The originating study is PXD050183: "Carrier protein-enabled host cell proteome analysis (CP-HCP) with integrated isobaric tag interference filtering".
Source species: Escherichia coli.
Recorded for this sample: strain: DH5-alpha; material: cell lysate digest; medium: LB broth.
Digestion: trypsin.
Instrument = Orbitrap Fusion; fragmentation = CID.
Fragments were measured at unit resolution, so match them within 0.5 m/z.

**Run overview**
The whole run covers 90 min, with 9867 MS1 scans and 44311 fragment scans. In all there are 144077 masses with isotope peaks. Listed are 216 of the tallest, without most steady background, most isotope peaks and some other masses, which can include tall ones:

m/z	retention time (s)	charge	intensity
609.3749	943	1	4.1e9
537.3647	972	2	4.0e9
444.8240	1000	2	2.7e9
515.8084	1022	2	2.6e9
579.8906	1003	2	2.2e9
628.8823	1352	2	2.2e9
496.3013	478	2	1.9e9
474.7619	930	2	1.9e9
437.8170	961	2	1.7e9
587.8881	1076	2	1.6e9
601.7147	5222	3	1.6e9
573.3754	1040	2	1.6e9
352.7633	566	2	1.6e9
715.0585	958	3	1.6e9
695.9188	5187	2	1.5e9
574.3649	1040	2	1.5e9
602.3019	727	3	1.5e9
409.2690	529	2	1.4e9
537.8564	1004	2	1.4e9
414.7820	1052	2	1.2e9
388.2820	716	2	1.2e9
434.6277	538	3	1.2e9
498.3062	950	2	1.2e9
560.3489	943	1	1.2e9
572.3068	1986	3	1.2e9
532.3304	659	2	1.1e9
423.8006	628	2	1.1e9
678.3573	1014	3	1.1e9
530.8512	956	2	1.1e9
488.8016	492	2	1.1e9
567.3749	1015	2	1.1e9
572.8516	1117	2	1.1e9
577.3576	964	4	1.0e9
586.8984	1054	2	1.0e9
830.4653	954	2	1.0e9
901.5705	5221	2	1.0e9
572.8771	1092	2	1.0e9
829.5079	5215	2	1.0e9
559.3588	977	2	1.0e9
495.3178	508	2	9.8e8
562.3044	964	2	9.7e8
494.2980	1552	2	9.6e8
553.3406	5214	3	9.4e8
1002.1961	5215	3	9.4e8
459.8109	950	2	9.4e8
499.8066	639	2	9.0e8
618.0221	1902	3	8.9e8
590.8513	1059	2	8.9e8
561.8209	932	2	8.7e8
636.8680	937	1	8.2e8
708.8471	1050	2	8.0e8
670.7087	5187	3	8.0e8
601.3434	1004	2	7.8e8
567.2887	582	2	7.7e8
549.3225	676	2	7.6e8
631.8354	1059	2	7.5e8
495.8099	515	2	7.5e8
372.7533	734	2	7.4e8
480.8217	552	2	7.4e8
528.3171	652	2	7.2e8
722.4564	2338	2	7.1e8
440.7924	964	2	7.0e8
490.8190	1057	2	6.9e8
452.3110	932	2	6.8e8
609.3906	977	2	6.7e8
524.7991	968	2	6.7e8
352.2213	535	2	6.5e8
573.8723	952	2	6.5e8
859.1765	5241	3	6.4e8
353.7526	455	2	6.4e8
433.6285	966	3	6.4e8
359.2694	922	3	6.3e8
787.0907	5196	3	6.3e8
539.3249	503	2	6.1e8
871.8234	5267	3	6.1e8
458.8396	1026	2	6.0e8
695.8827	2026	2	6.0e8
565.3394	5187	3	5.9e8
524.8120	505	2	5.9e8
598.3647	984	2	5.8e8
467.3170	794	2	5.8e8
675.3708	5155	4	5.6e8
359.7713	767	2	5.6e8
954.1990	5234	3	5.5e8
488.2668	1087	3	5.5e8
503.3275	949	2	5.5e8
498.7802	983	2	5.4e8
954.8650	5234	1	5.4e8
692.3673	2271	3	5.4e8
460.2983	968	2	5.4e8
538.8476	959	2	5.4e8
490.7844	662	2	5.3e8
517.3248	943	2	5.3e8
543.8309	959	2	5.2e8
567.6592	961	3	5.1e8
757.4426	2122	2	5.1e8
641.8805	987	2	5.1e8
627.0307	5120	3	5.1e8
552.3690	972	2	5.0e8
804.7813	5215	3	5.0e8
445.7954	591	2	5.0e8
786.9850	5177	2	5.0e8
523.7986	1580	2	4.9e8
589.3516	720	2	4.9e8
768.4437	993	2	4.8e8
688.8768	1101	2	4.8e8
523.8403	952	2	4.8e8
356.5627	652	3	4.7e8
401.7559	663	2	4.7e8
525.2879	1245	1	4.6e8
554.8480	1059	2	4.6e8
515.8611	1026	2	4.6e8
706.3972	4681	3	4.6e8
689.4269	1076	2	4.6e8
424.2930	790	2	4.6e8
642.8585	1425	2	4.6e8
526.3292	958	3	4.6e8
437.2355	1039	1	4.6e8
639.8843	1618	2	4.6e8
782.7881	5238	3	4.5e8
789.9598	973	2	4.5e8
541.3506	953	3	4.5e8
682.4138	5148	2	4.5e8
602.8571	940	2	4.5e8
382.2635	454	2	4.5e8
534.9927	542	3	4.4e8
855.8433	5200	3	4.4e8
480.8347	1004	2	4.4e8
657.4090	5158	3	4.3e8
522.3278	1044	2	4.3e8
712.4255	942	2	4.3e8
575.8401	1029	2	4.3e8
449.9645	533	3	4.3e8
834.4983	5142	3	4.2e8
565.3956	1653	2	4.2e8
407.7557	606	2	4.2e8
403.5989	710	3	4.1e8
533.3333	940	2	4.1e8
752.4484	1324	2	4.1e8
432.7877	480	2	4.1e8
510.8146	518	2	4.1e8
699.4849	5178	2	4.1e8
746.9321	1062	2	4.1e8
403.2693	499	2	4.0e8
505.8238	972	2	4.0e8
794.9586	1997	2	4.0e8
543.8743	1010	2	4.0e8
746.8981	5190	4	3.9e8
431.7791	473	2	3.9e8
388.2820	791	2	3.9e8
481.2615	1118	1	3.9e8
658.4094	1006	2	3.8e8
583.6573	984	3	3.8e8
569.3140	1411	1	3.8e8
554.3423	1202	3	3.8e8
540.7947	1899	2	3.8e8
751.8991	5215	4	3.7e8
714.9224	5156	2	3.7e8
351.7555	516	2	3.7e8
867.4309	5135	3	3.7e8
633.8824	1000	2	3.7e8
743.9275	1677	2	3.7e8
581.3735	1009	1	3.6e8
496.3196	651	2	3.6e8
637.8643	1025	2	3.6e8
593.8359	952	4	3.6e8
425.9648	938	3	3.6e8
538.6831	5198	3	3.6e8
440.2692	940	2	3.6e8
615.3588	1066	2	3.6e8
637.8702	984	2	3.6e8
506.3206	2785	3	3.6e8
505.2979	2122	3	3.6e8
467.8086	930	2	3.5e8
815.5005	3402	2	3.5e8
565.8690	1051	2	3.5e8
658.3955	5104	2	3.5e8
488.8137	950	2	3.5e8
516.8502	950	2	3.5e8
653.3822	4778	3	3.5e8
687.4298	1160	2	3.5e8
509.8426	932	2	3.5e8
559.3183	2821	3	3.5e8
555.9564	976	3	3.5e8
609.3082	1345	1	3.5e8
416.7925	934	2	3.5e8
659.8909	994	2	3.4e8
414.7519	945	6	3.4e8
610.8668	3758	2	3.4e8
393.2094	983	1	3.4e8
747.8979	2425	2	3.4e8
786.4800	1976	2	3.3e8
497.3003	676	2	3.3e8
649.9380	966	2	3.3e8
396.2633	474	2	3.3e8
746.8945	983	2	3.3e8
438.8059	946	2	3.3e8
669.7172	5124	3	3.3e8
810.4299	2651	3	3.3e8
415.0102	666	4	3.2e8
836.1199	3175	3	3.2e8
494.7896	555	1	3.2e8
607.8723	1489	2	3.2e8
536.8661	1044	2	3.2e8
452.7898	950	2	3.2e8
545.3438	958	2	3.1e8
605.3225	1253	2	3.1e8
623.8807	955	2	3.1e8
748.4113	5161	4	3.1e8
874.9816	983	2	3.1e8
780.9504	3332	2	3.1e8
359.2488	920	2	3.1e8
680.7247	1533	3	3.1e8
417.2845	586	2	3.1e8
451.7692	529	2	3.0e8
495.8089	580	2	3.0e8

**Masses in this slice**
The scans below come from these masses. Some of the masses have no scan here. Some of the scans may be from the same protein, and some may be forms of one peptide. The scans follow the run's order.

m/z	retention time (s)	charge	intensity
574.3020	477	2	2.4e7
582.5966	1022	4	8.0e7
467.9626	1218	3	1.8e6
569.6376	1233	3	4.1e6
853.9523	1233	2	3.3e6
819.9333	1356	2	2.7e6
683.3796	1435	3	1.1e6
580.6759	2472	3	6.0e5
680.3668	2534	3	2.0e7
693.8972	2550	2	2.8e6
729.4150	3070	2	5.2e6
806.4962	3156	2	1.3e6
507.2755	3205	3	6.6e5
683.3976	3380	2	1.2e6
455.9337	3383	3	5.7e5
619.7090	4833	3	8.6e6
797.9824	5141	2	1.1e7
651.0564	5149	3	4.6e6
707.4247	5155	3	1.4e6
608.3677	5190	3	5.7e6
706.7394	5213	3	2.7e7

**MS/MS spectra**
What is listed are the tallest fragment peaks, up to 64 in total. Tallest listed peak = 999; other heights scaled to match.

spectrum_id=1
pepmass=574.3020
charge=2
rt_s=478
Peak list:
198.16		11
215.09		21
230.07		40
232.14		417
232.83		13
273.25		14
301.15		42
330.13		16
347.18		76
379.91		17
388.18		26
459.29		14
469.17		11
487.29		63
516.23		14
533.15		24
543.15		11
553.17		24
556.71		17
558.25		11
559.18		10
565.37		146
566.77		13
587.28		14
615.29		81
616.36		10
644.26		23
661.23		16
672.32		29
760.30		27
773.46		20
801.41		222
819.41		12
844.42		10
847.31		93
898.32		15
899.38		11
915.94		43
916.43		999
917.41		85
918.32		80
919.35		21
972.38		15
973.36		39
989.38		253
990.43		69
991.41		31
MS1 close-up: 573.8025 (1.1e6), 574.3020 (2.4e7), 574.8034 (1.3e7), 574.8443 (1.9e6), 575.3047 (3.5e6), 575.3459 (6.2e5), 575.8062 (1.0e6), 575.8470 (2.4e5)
Assignments:
- 232.14: y2
- 347.18: y3
- 533.15: y5
- 760.30: y7
- 847.31: y8
- 301.15: b1
- 388.18: b2
- 487.29: b3
- 615.29: b4
- 672.32: b5
- 801.41: b6
- 916.43: b7
- 973.36: b8
- 215.09: y2-NH3
- 565.37: prec-H2O^2+
- 616.36: b4 isotope
- 917.41: b7 isotope
Candidate peptides: {"(+229.16)-ASVQGEDGR": "99%"}

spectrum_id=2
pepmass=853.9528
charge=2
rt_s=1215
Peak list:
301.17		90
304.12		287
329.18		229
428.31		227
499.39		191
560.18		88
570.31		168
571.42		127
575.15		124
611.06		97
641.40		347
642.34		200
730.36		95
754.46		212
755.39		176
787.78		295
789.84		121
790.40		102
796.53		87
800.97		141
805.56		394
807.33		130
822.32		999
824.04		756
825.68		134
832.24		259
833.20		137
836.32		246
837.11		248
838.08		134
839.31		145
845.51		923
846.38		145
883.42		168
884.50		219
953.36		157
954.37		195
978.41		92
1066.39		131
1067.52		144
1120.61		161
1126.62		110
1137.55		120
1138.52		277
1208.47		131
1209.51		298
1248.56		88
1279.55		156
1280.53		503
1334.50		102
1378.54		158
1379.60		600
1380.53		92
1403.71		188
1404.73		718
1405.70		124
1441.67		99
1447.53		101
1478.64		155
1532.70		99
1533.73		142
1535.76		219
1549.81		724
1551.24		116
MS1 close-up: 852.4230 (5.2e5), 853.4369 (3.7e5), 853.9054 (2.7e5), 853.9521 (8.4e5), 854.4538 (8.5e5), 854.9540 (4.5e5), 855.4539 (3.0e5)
Assignments:
- 304.12: y2
- 953.36: y7
- 1066.39: y8
- 1137.55: y9
- 1208.47: y10
- 1279.55: y11
- 1378.54: y12
- 329.18: b1
- 428.31: b2
- 499.39: b3
- 570.31: b4
- 641.40: b5
- 754.46: b6
- 883.42: b7
- 1403.71: b11
- 1532.70: b12
- 807.33: y6-NH3
- 301.17: a1
Candidate peptides: {"(+229.16)-VVAAAIEQNYDER": "99%"}

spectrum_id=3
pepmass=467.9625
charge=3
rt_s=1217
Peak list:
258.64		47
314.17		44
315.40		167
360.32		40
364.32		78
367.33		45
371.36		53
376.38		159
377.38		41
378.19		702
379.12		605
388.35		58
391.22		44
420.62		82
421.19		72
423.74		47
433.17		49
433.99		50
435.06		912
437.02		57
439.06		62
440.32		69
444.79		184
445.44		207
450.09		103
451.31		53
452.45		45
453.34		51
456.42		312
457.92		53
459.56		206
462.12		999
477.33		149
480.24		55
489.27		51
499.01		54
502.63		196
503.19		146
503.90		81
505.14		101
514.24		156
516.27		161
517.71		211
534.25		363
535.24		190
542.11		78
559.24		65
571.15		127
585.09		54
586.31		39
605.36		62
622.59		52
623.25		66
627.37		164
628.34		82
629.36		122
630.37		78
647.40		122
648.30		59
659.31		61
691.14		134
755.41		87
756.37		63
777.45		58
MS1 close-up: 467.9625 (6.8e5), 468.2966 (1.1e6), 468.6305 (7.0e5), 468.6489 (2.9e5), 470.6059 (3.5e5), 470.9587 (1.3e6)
Assignments:
- 376.38: y1
- 477.33: y2
- 534.25: y3
- 647.40: y4
- 388.35: y5^2+
- 367.33: b1
- 480.24: b2
- 627.37: b3
- 755.41: b4
- 378.19: b4^2+
- 435.06: b5^2+
- 514.24: b7^2+
- 315.40: y4-H2O^2+
- 377.38: y1 isotope
- 628.34: b3 isotope
- 648.30: y4 isotope
Candidate peptides: {"(+229.16)-HIFQLGTK(+229.16)": "99%"}

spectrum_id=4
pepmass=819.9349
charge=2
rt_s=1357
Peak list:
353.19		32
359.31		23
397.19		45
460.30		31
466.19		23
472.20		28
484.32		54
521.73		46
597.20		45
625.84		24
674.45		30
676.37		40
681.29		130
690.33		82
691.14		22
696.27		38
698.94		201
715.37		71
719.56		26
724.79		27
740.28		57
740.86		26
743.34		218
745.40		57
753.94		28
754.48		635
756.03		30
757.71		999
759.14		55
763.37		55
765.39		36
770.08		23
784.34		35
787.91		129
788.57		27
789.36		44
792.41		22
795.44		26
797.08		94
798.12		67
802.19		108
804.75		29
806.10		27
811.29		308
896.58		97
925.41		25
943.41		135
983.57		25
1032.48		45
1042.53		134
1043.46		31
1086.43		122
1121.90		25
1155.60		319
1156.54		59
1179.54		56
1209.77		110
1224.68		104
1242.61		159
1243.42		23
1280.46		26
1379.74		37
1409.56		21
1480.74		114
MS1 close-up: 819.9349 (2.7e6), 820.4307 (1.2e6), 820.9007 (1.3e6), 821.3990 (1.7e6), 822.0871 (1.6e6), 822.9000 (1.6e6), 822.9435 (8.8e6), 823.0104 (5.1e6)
Assignments:
- 397.19: y3
- 484.32: y4
- 597.20: y5
- 896.58: y8
- 1179.54: y11
- 359.31: b1
- 460.30: b2
- 743.34: b5
- 943.41: b7
- 1042.53: b8
- 1155.60: b9
- 1242.61: b10
- 1379.74: b11
- 690.33: b11^2+
- 754.48: b12^2+
- 466.19: y4-H2O
- 925.41: b7-H2O
- 1224.68: b10-H2O
- 681.29: b11-H2O^2+
- 715.37: a5
- 811.29: prec-H2O^2+
- 1043.46: b8 isotope
- 1156.54: b9 isotope
- 1243.42: b10 isotope
Candidate peptides: {"(+229.16)-ETPADAEVISHQL": "99%"}

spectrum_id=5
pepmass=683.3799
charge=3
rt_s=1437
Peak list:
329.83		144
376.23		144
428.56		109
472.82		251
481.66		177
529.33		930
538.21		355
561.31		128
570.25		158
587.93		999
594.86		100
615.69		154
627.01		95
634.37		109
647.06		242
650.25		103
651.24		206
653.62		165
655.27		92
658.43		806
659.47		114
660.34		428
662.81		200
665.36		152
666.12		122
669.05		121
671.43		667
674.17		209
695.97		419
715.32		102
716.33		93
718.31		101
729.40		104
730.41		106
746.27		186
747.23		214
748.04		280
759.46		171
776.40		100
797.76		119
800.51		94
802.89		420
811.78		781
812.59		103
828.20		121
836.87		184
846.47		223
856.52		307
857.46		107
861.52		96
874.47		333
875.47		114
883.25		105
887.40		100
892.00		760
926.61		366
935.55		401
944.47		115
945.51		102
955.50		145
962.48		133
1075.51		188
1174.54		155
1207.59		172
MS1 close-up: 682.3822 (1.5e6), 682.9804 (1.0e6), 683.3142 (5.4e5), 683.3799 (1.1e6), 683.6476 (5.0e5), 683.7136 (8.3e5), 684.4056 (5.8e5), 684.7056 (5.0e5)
Assignments:
- 376.23: y1
- 561.31: y3
- 658.43: y4
- 329.83: y4^2+
- 759.46: y5
- 874.47: y6
- 660.34: y10^2+
- 730.41: b5
- 861.52: b6
- 962.48: b7
- 481.66: b7^2+
- 1075.51: b8
- 538.21: b8^2+
- 1174.54: b9
- 587.93: b9^2+
- 695.97: b11^2+
- 836.87: b14^2+
- 472.82: b7-H2O^2+
- 529.33: b8-H2O^2+
- 659.47: y4 isotope
- 875.47: y6 isotope
Candidate peptides: {"(+229.16)-AATQEMTLVDTPNAK(+229.16)": "99%"}

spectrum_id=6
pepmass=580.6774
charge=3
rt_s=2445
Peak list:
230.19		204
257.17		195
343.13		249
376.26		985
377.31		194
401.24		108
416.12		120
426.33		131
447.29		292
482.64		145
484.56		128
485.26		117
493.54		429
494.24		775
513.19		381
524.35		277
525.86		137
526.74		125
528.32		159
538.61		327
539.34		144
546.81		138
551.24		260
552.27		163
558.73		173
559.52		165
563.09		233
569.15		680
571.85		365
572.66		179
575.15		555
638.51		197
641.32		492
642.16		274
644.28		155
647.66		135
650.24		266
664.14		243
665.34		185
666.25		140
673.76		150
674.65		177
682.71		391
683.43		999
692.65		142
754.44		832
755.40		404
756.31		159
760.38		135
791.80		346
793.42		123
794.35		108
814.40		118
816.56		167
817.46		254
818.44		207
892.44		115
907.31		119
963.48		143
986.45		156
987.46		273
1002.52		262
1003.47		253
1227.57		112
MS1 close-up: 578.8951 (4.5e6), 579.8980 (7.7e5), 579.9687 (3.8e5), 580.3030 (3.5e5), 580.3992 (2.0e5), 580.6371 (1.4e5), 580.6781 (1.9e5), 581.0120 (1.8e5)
Assignments:
- 376.26: y1
- 513.19: y2
- 257.17: y2^2+
- 644.28: y3
- 986.45: y6
- 494.24: y6^2+
- 528.32: b3
- 641.32: b4
- 754.44: b5
- 426.33: b6^2+
- 1227.57: b9
- 682.71: b10^2+
- 377.31: y1 isotope
- 642.16: b4 isotope
- 755.40: b5 isotope
Candidate peptides: {"(+229.16)-QVAILPMNMHK(+229.16)": "99%"}

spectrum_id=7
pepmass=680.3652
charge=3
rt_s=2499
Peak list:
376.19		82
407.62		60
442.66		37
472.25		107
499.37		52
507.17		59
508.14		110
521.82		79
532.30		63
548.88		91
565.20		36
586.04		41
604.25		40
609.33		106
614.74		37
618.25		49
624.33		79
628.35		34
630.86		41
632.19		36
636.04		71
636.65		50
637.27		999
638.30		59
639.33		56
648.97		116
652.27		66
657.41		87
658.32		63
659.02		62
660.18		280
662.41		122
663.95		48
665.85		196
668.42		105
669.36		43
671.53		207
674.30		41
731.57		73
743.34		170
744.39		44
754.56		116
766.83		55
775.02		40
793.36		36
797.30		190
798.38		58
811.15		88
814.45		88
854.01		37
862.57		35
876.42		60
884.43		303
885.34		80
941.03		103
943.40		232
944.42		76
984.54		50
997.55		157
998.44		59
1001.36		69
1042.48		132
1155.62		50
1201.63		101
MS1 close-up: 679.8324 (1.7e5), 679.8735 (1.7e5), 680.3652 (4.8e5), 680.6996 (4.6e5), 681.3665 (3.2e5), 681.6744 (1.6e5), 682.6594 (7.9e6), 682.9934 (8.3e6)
Relative to scan 4, this peptide measures about 400.22 Da heavier. Shared peaks include scan 4's b5, b7, b8, b9 and b12^2+. Shifted by that mass: that scan's y3 to 797.30 (y6 here), y4 to 884.43 (y7 here), y5 to 997.55 (y8 here).
Assignments:
- 532.30: y4
- 797.30: y6
- 884.43: y7
- 442.66: y7^2+
- 997.55: y8
- 499.37: y8^2+
- 548.88: y9^2+
- 648.97: y11^2+
- 628.35: b4
- 743.34: b5
- 814.45: b6
- 943.40: b7
- 472.25: b7^2+
- 1042.48: b8
- 1155.62: b9
- 754.56: b12^2+
- 811.15: b13^2+
- 876.42: b14^2+
- 744.39: b5 isotope
- 798.38: y6 isotope
- 885.34: y7 isotope
- 944.42: b7 isotope
- 998.44: y8 isotope
Candidate peptides: {"(+229.16)-ETPADAEVISHQLMLR": "99%"}

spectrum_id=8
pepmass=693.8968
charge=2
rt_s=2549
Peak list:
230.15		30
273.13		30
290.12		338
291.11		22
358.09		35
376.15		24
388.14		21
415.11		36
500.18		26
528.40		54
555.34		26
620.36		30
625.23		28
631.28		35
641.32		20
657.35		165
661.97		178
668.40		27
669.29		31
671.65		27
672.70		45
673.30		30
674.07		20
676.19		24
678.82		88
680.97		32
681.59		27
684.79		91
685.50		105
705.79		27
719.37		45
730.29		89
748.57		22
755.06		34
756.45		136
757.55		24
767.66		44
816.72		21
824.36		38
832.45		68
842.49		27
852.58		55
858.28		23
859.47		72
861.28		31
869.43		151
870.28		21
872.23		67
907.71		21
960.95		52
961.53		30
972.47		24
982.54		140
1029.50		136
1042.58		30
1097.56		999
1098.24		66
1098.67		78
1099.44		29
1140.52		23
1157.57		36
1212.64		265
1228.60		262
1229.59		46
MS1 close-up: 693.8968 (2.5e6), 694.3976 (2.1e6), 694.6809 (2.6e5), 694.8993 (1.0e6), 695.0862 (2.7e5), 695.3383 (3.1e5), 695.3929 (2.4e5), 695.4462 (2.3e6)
Assignments:
- 290.12: y2
- 631.28: y5
- 730.29: y6
- 859.47: y7
- 972.47: y8
- 1029.50: y9
- 528.40: b3
- 657.35: b4
- 756.45: b5
- 869.43: b6
- 982.54: b7
- 1097.56: b8
- 1212.64: b9
- 273.13: y2-NH3
- 388.14: y3-NH3
- 842.49: y7-NH3
- 852.58: b6-NH3
- 684.79: prec-H2O^2+
- 757.55: b5 isotope
- 870.28: b6 isotope
Candidate peptides: {"(+229.16)-QGIEVLLDDR": "99%"}

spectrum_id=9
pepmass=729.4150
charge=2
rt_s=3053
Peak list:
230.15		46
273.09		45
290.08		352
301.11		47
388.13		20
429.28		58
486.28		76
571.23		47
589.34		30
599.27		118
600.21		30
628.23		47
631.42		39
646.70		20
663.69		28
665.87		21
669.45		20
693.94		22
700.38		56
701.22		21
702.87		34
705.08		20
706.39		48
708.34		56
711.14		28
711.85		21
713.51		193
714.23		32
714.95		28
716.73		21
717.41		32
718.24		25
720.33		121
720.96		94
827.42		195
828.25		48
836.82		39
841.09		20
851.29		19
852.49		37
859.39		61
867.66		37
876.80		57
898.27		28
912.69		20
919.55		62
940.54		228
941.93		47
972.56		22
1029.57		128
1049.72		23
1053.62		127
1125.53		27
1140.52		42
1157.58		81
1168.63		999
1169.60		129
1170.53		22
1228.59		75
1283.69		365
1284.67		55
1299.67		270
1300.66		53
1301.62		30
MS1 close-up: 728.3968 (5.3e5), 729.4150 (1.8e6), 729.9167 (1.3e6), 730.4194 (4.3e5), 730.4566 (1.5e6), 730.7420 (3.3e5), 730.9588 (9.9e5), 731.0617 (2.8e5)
Against scan 8, the neutral mass is about 71.04 Da heavier. The peaks in common include scan 8's y2, y5, y7, y8 and y9. Moved by the same mass: scan 8's b3 to 599.27 (b4 here), b5 to 827.42 (b6 here), b6 to 940.54 (b7 here), b7 to 1053.62 (b8 here), b8 to 1168.63 (b9 here).
Assignments:
- 290.08: y2
- 631.42: y5
- 859.39: y7
- 972.56: y8
- 1029.57: y9
- 1157.58: y10
- 301.11: b1
- 429.28: b2
- 486.28: b3
- 599.27: b4
- 827.42: b6
- 940.54: b7
- 1053.62: b8
- 1168.63: b9
- 1283.69: b10
- 388.13: y3-NH3
- 1140.52: y10-NH3
- 700.38: a5
- 720.33: prec-H2O^2+
- 600.21: b4 isotope
- 828.25: b6 isotope
- 1169.60: b9 isotope
- 1284.67: b10 isotope
Candidate peptides: {"(+229.16)-AQGIEVLLDDR": "99%"}

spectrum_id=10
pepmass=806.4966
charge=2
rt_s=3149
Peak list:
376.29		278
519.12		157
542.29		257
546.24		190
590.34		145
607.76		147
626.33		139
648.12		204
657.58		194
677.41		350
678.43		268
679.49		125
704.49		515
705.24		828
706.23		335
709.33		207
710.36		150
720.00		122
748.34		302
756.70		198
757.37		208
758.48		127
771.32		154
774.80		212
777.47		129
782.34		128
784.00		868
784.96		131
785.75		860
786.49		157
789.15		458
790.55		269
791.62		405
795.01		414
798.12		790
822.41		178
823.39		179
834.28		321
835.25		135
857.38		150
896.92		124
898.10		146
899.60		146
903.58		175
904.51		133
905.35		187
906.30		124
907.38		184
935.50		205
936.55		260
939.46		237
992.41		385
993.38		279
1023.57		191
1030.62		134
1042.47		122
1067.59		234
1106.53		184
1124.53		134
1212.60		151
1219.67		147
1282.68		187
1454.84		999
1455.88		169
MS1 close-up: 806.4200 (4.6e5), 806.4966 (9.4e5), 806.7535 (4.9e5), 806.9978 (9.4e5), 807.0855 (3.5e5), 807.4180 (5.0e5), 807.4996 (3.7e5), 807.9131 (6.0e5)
Assignments:
- 376.29: y1
- 590.34: y3
- 677.41: y4
- 790.55: y5
- 903.58: y6
- 546.24: b3
- 709.33: b4
- 822.41: b5
- 935.50: b6
- 1106.53: b8-NH3
- 1219.67: b9-NH3
Candidate peptides: {"(+229.16)-TSQYLLSTLK(+229.16)": "90%"}

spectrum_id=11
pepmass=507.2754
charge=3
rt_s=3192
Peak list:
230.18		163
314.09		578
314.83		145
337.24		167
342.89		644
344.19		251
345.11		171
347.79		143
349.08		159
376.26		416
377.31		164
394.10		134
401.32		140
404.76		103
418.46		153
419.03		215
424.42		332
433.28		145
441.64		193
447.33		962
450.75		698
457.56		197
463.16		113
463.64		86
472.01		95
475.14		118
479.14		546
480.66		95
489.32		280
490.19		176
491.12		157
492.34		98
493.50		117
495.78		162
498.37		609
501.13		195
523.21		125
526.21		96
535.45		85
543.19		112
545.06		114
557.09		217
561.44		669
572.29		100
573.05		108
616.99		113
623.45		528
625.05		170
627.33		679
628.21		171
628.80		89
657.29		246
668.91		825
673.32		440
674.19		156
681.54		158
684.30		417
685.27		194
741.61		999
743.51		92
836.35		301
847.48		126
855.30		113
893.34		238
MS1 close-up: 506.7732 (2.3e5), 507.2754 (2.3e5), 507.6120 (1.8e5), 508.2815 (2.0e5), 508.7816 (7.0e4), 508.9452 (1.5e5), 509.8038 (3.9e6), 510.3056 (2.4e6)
Assignments:
- 401.32: y3
- 627.33: y5
- 314.09: y5^2+
- 684.30: y6
- 342.89: y6^2+
- 847.48: y7
- 424.42: y7^2+
- 836.35: b4
- 893.34: b5
- 447.33: b5^2+
- 495.78: b6^2+
- 616.99: b8^2+
- 673.32: b3 or b9^2+
- 628.21: y5 isotope
- 685.27: y6 isotope
Candidate peptides: {"(+229.16)-WEQYGPELLR": "95%"}

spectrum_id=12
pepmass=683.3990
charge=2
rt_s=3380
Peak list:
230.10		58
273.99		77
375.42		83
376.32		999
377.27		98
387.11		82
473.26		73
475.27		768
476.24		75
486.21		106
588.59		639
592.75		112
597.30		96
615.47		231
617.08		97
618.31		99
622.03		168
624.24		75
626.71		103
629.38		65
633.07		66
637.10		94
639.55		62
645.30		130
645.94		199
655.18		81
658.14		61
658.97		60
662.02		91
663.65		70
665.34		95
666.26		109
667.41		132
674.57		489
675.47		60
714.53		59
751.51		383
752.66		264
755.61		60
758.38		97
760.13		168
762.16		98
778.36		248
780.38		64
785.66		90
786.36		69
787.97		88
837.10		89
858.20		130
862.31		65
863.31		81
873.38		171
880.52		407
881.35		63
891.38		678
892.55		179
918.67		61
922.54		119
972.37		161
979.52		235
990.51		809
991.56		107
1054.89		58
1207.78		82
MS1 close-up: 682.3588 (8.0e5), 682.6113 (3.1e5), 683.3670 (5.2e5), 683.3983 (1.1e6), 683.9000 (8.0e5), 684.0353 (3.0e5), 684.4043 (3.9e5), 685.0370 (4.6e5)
Assignments:
- 376.32: y1
- 475.27: y2
- 588.59: y3
- 751.51: y4
- 880.52: y5
- 979.52: y6
- 1207.78: y8
- 633.07: y9^2+
- 273.99: b3
- 387.11: b4
- 486.21: b5
- 615.47: b6
- 778.36: b7
- 891.38: b8
- 990.51: b9
- 597.30: b6-H2O
- 873.38: b8-H2O
- 972.37: b9-H2O
- 674.57: prec-H2O^2+
- 377.27: y1 isotope
- 476.24: y2 isotope
- 881.35: y5 isotope
- 892.55: b8 isotope
- 991.56: b9 isotope
Candidate peptides: {"TGDIVEYLVK(+229.16)": "99%"}

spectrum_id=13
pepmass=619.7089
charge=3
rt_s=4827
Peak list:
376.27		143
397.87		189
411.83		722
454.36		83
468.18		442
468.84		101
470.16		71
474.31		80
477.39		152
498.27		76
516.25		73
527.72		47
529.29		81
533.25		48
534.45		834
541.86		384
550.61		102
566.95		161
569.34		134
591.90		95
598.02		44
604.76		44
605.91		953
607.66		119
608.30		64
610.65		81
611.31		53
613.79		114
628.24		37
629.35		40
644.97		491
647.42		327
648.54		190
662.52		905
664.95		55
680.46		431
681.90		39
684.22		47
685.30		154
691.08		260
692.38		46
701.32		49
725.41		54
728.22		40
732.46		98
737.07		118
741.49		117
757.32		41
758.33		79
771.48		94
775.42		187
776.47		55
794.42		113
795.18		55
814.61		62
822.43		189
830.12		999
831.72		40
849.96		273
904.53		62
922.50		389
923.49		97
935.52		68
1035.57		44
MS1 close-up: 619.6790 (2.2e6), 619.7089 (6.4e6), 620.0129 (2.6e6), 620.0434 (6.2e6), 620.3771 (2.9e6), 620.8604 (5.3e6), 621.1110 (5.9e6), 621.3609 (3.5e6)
Against scan 3, this peptide measures about 455.24 Da heavier. The peaks in common include scan 3's y1, y2, y3 and y4. Moved by the same mass, divided by the ion's charge: scan 3's b1 to 822.43 (b6 here), b2 to 935.52 (b7 here), b4^2+ to 605.91 (b9^2+ here), b5^2+ to 662.52 (b10^2+ here), b7^2+ to 741.49 (b12^2+ here).
Assignments:
- 376.27: y1
- 477.39: y2
- 534.45: y3
- 647.42: y4
- 775.42: y5
- 922.50: y6
- 1035.57: y7
- 664.95: y10^2+
- 529.29: b3
- 628.24: b4
- 685.30: b5
- 822.43: b6
- 411.83: b6^2+
- 935.52: b7
- 468.18: b7^2+
- 541.86: b8^2+
- 605.91: b9^2+
- 662.52: b10^2+
- 691.08: b11^2+
- 741.49: b12^2+
- 516.25: y3-H2O
- 629.35: y4-H2O
- 904.53: y6-H2O
- 681.90: b11-H2O^2+
- 732.46: b12-H2O^2+
- 613.79: prec-H2O^3+
- 776.47: y5 isotope
- 923.49: y6 isotope
Candidate peptides: {"(+229.16)-GIEVGHIFQLGTK(+229.16)": "99%"}

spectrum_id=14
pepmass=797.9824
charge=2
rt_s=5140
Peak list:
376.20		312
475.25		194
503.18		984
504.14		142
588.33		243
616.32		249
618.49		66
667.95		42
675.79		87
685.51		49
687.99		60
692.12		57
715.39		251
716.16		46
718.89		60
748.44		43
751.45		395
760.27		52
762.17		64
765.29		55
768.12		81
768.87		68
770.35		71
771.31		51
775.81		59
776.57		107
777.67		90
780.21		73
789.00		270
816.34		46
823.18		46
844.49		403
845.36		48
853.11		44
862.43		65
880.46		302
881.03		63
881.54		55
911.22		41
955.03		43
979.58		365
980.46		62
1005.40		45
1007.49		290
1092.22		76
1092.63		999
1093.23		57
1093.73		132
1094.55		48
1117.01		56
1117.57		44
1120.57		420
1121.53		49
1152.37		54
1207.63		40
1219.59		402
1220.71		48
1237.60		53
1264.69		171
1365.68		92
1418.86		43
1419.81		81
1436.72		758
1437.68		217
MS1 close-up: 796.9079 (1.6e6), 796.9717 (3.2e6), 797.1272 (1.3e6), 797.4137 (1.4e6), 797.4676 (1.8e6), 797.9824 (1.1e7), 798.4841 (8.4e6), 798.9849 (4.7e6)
Compared with scan 12, the neutral mass is about 229.17 Da heavier. Recurring here: that scan's y1, y4, y5, y6 and y8. Shifted by that mass: scan 12's b3 to 503.18, b4 to 616.32, b5 to 715.39, b6 to 844.49, b7 to 1007.49.
Assignments:
- 376.20: y1
- 751.45: y4
- 880.46: y5
- 979.58: y6
- 1092.63: y7
- 1207.63: y8
- 1264.69: y9
- 503.18: b3
- 616.32: b4
- 715.39: b5
- 844.49: b6
- 1007.49: b7
- 1120.57: b8
- 1219.59: b9
- 862.43: y5-H2O
- 475.25: a3 or y2
- 588.33: y3 or a4
- 789.00: prec-H2O^2+
- 504.14: b3 isotope
- 845.36: b6 isotope
- 980.46: y6 isotope
- 1121.53: b8 isotope
- 1220.71: b9 isotope
Candidate peptides: {"(+229.16)-TGDIVEYLVK(+229.16)": "99%"}

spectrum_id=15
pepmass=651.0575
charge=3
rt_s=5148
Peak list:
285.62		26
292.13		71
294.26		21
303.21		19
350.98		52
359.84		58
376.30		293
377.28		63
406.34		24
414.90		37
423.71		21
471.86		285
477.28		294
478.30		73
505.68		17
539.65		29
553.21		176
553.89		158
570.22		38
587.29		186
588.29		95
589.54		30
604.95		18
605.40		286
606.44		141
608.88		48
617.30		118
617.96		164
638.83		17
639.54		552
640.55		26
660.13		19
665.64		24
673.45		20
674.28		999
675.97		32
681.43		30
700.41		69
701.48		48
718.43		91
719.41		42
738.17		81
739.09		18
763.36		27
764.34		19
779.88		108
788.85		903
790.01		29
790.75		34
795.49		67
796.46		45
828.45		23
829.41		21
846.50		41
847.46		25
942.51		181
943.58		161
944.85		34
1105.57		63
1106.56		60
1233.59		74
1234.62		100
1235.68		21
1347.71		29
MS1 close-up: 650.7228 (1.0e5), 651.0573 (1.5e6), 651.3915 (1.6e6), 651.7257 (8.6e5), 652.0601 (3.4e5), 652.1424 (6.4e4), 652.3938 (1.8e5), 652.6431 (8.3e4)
Assignments:
- 376.30: y1
- 477.28: y2
- 605.40: y3
- 718.43: y4
- 359.84: y4^2+
- 846.50: y5
- 423.71: y5^2+
- 681.43: b4
- 795.49: b5
- 942.51: b6
- 471.86: b6^2+
- 1105.57: b7
- 553.21: b7^2+
- 1233.59: b8
- 617.30: b8^2+
- 674.28: b9^2+
- 738.17: b10^2+
- 788.85: b11^2+
- 587.29: y3-H2O
- 700.41: y4-H2O
- 828.45: y5-H2O
- 779.88: b11-H2O^2+ or b11-NH3^2+
- 377.28: y1 isotope
- 478.30: y2 isotope
- 606.44: y3 isotope
- 719.41: y4 isotope
- 847.46: y5 isotope
Candidate peptides: {"(+229.16)-QLPLNFYQIQTK(+229.16)": "99%"}

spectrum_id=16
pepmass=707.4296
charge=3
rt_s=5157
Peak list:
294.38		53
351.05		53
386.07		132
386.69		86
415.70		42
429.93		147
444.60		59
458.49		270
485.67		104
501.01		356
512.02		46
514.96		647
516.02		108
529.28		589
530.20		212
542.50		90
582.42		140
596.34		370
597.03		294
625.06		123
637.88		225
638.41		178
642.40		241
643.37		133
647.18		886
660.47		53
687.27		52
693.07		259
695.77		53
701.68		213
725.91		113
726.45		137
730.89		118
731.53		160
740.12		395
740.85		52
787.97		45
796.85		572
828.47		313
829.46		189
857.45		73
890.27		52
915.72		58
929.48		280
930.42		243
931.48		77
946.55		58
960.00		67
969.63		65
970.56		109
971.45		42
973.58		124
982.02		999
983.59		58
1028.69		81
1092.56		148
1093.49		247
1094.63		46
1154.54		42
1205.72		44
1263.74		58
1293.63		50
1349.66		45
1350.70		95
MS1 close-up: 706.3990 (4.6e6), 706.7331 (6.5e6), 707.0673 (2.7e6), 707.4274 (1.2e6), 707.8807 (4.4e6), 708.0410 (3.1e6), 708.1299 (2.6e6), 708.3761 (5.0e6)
Assignments:
- 529.28: y5
- 642.40: y6
- 828.47: y7
- 929.48: y8
- 1092.56: y9
- 1205.72: y10
- 1349.66: y12
- 294.38: b1^2+
- 429.93: b4^2+
- 458.49: b5^2+
- 1028.69: b6
- 514.96: b6^2+
- 596.34: b7^2+
- 647.18: b8^2+
- 740.12: b9^2+
- 796.85: b10^2+
- 973.58: b14^2+
- 637.88: b8-H2O^2+
- 730.89: b9-H2O^2+
- 701.68: prec-H2O^3+
- 530.20: y5 isotope
- 643.37: y6 isotope
- 829.46: y7 isotope
Candidate peptides: {"(+229.16)-K(+229.16)LASGLYTWLPTGVR": "99%"}

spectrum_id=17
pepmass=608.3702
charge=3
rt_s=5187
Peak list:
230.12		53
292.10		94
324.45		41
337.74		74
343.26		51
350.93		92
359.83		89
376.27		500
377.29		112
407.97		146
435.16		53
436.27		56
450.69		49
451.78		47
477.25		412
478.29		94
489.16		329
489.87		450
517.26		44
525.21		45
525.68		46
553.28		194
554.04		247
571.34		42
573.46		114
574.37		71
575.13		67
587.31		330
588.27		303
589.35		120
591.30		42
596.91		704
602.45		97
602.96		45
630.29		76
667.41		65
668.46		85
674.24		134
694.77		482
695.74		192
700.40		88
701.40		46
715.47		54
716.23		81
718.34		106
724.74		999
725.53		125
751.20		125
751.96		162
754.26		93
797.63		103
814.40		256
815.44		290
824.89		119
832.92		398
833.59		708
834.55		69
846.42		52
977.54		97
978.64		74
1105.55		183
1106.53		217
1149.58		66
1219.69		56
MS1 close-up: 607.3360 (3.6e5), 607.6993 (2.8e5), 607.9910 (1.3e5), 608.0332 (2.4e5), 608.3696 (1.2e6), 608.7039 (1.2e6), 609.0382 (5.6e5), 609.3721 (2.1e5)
Against scan 15, the neutral mass is about 128.06 Da lighter. The peaks in common include scan 15's y1, y2, y4, y4^2+ and y5. Moved by the same mass, divided by the ion's charge: that scan's b5 to 667.41 (b4 here), b6 to 814.40 (b5 here), b6^2+ to 407.97 (b5^2+ here), b7 to 977.54 (b6 here), b7^2+ to 489.16 (b6^2+ here).
Assignments:
- 376.27: y1
- 477.25: y2
- 718.34: y4
- 359.83: y4^2+
- 846.42: y5
- 343.26: b1
- 667.41: b4
- 814.40: b5
- 407.97: b5^2+
- 977.54: b6
- 489.16: b6^2+
- 1105.55: b7
- 674.24: b9^2+
- 724.74: b10^2+
- 587.31: y3-H2O
- 700.40: y4-H2O
- 715.47: b10-H2O^2+
- 553.28: b3 or b7^2+
- 602.45: prec-H2O^3+
- 377.29: y1 isotope
- 478.29: y2 isotope
- 978.64: b6 isotope
Candidate peptides: {"(+229.16)-LPLNFYQIQTK(+229.16)": "99%"}

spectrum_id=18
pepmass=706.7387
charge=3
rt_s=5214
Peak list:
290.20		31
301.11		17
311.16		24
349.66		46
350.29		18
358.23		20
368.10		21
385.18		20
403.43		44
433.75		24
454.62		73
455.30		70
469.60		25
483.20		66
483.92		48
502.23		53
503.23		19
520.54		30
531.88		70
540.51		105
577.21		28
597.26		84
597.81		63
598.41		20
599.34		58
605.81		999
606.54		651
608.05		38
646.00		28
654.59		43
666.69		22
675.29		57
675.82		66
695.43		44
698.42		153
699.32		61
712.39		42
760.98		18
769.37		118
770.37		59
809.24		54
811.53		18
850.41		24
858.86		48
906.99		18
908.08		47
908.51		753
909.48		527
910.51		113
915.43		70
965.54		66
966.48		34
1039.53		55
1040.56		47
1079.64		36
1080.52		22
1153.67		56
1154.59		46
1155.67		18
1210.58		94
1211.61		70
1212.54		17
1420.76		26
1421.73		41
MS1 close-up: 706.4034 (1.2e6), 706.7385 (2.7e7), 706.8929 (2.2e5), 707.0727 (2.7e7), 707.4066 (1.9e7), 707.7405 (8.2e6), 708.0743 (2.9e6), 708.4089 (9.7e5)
Assignments:
- 290.20: y2
- 502.23: y4
- 698.42: y6
- 349.66: y6^2+
- 811.53: y7
- 908.51: y8
- 1039.53: y9
- 1153.67: y10
- 577.21: y10^2+
- 675.29: y12^2+
- 358.23: b2
- 455.30: b3
- 599.34: b5
- 712.39: b6
- 769.37: b7
- 965.54: b9
- 483.20: b9^2+
- 1079.64: b10
- 540.51: b10^2+
- 1210.58: b11
- 605.81: b11^2+
- 1420.76: b13
- 597.26: b11-H2O^2+ or b11-NH3^2+
- 503.23: y4 isotope
- 699.32: y6 isotope
- 770.37: b7 isotope
- 966.48: b9 isotope
- 1080.52: b10 isotope
- 1154.59: y10 isotope
- 1211.61: b11 isotope
Candidate peptides: {"(+229.16)-AGPGSLGPVNMPIPVVIDR": "99%"}

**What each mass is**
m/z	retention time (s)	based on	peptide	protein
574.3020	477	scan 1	(+229.16)-ASVQGEDGR	proS
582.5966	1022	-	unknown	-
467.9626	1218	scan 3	(+229.16)-HIFQLGTK(+229.16)	proS
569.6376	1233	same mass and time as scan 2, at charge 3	(+229.16)-VVAAAIEQNYDER	proS
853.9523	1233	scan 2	(+229.16)-VVAAAIEQNYDER	proS
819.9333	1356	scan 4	(+229.16)-ETPADAEVISHQL	proS
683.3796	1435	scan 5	(+229.16)-AATQEMTLVDTPNAK(+229.16)	proS
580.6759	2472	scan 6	(+229.16)-QVAILPMNMHK(+229.16)	proS
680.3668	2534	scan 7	(+229.16)-ETPADAEVISHQLMLR	proS
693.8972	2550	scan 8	(+229.16)-QGIEVLLDDR	proS
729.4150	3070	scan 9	(+229.16)-AQGIEVLLDDR	proS
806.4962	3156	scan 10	(+229.16)-TSQYLLSTLK(+229.16)	proS
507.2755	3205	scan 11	(+229.16)-WEQYGPELLR	proS
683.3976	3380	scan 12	TGDIVEYLVK(+229.16)	proS
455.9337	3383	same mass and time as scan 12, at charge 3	TGDIVEYLVK(+229.16)	proS
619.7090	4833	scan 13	(+229.16)-GIEVGHIFQLGTK(+229.16)	proS
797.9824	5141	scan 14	(+229.16)-TGDIVEYLVK(+229.16)	proS
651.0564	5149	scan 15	(+229.16)-QLPLNFYQIQTK(+229.16)	proS
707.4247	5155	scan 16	(+229.16)-K(+229.16)LASGLYTWLPTGVR	proS
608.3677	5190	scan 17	(+229.16)-LPLNFYQIQTK(+229.16)	proS
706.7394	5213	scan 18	(+229.16)-AGPGSLGPVNMPIPVVIDR	proS

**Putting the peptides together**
- Scans 1, 2, 3, 4, 5, 6, 7, 8, 9, 10, 11, 12, 13, 14, 15, 16, 17 and 18: 17 peptides of Proline--tRNA ligase (proS, P16659). These scans cover residues 3-28, 34-48, 86-95, 127-138, 247-261, 333-351, 408-420, 427-435, 451-463, 475-485, 502-512 and 559-568 of its 572 residues.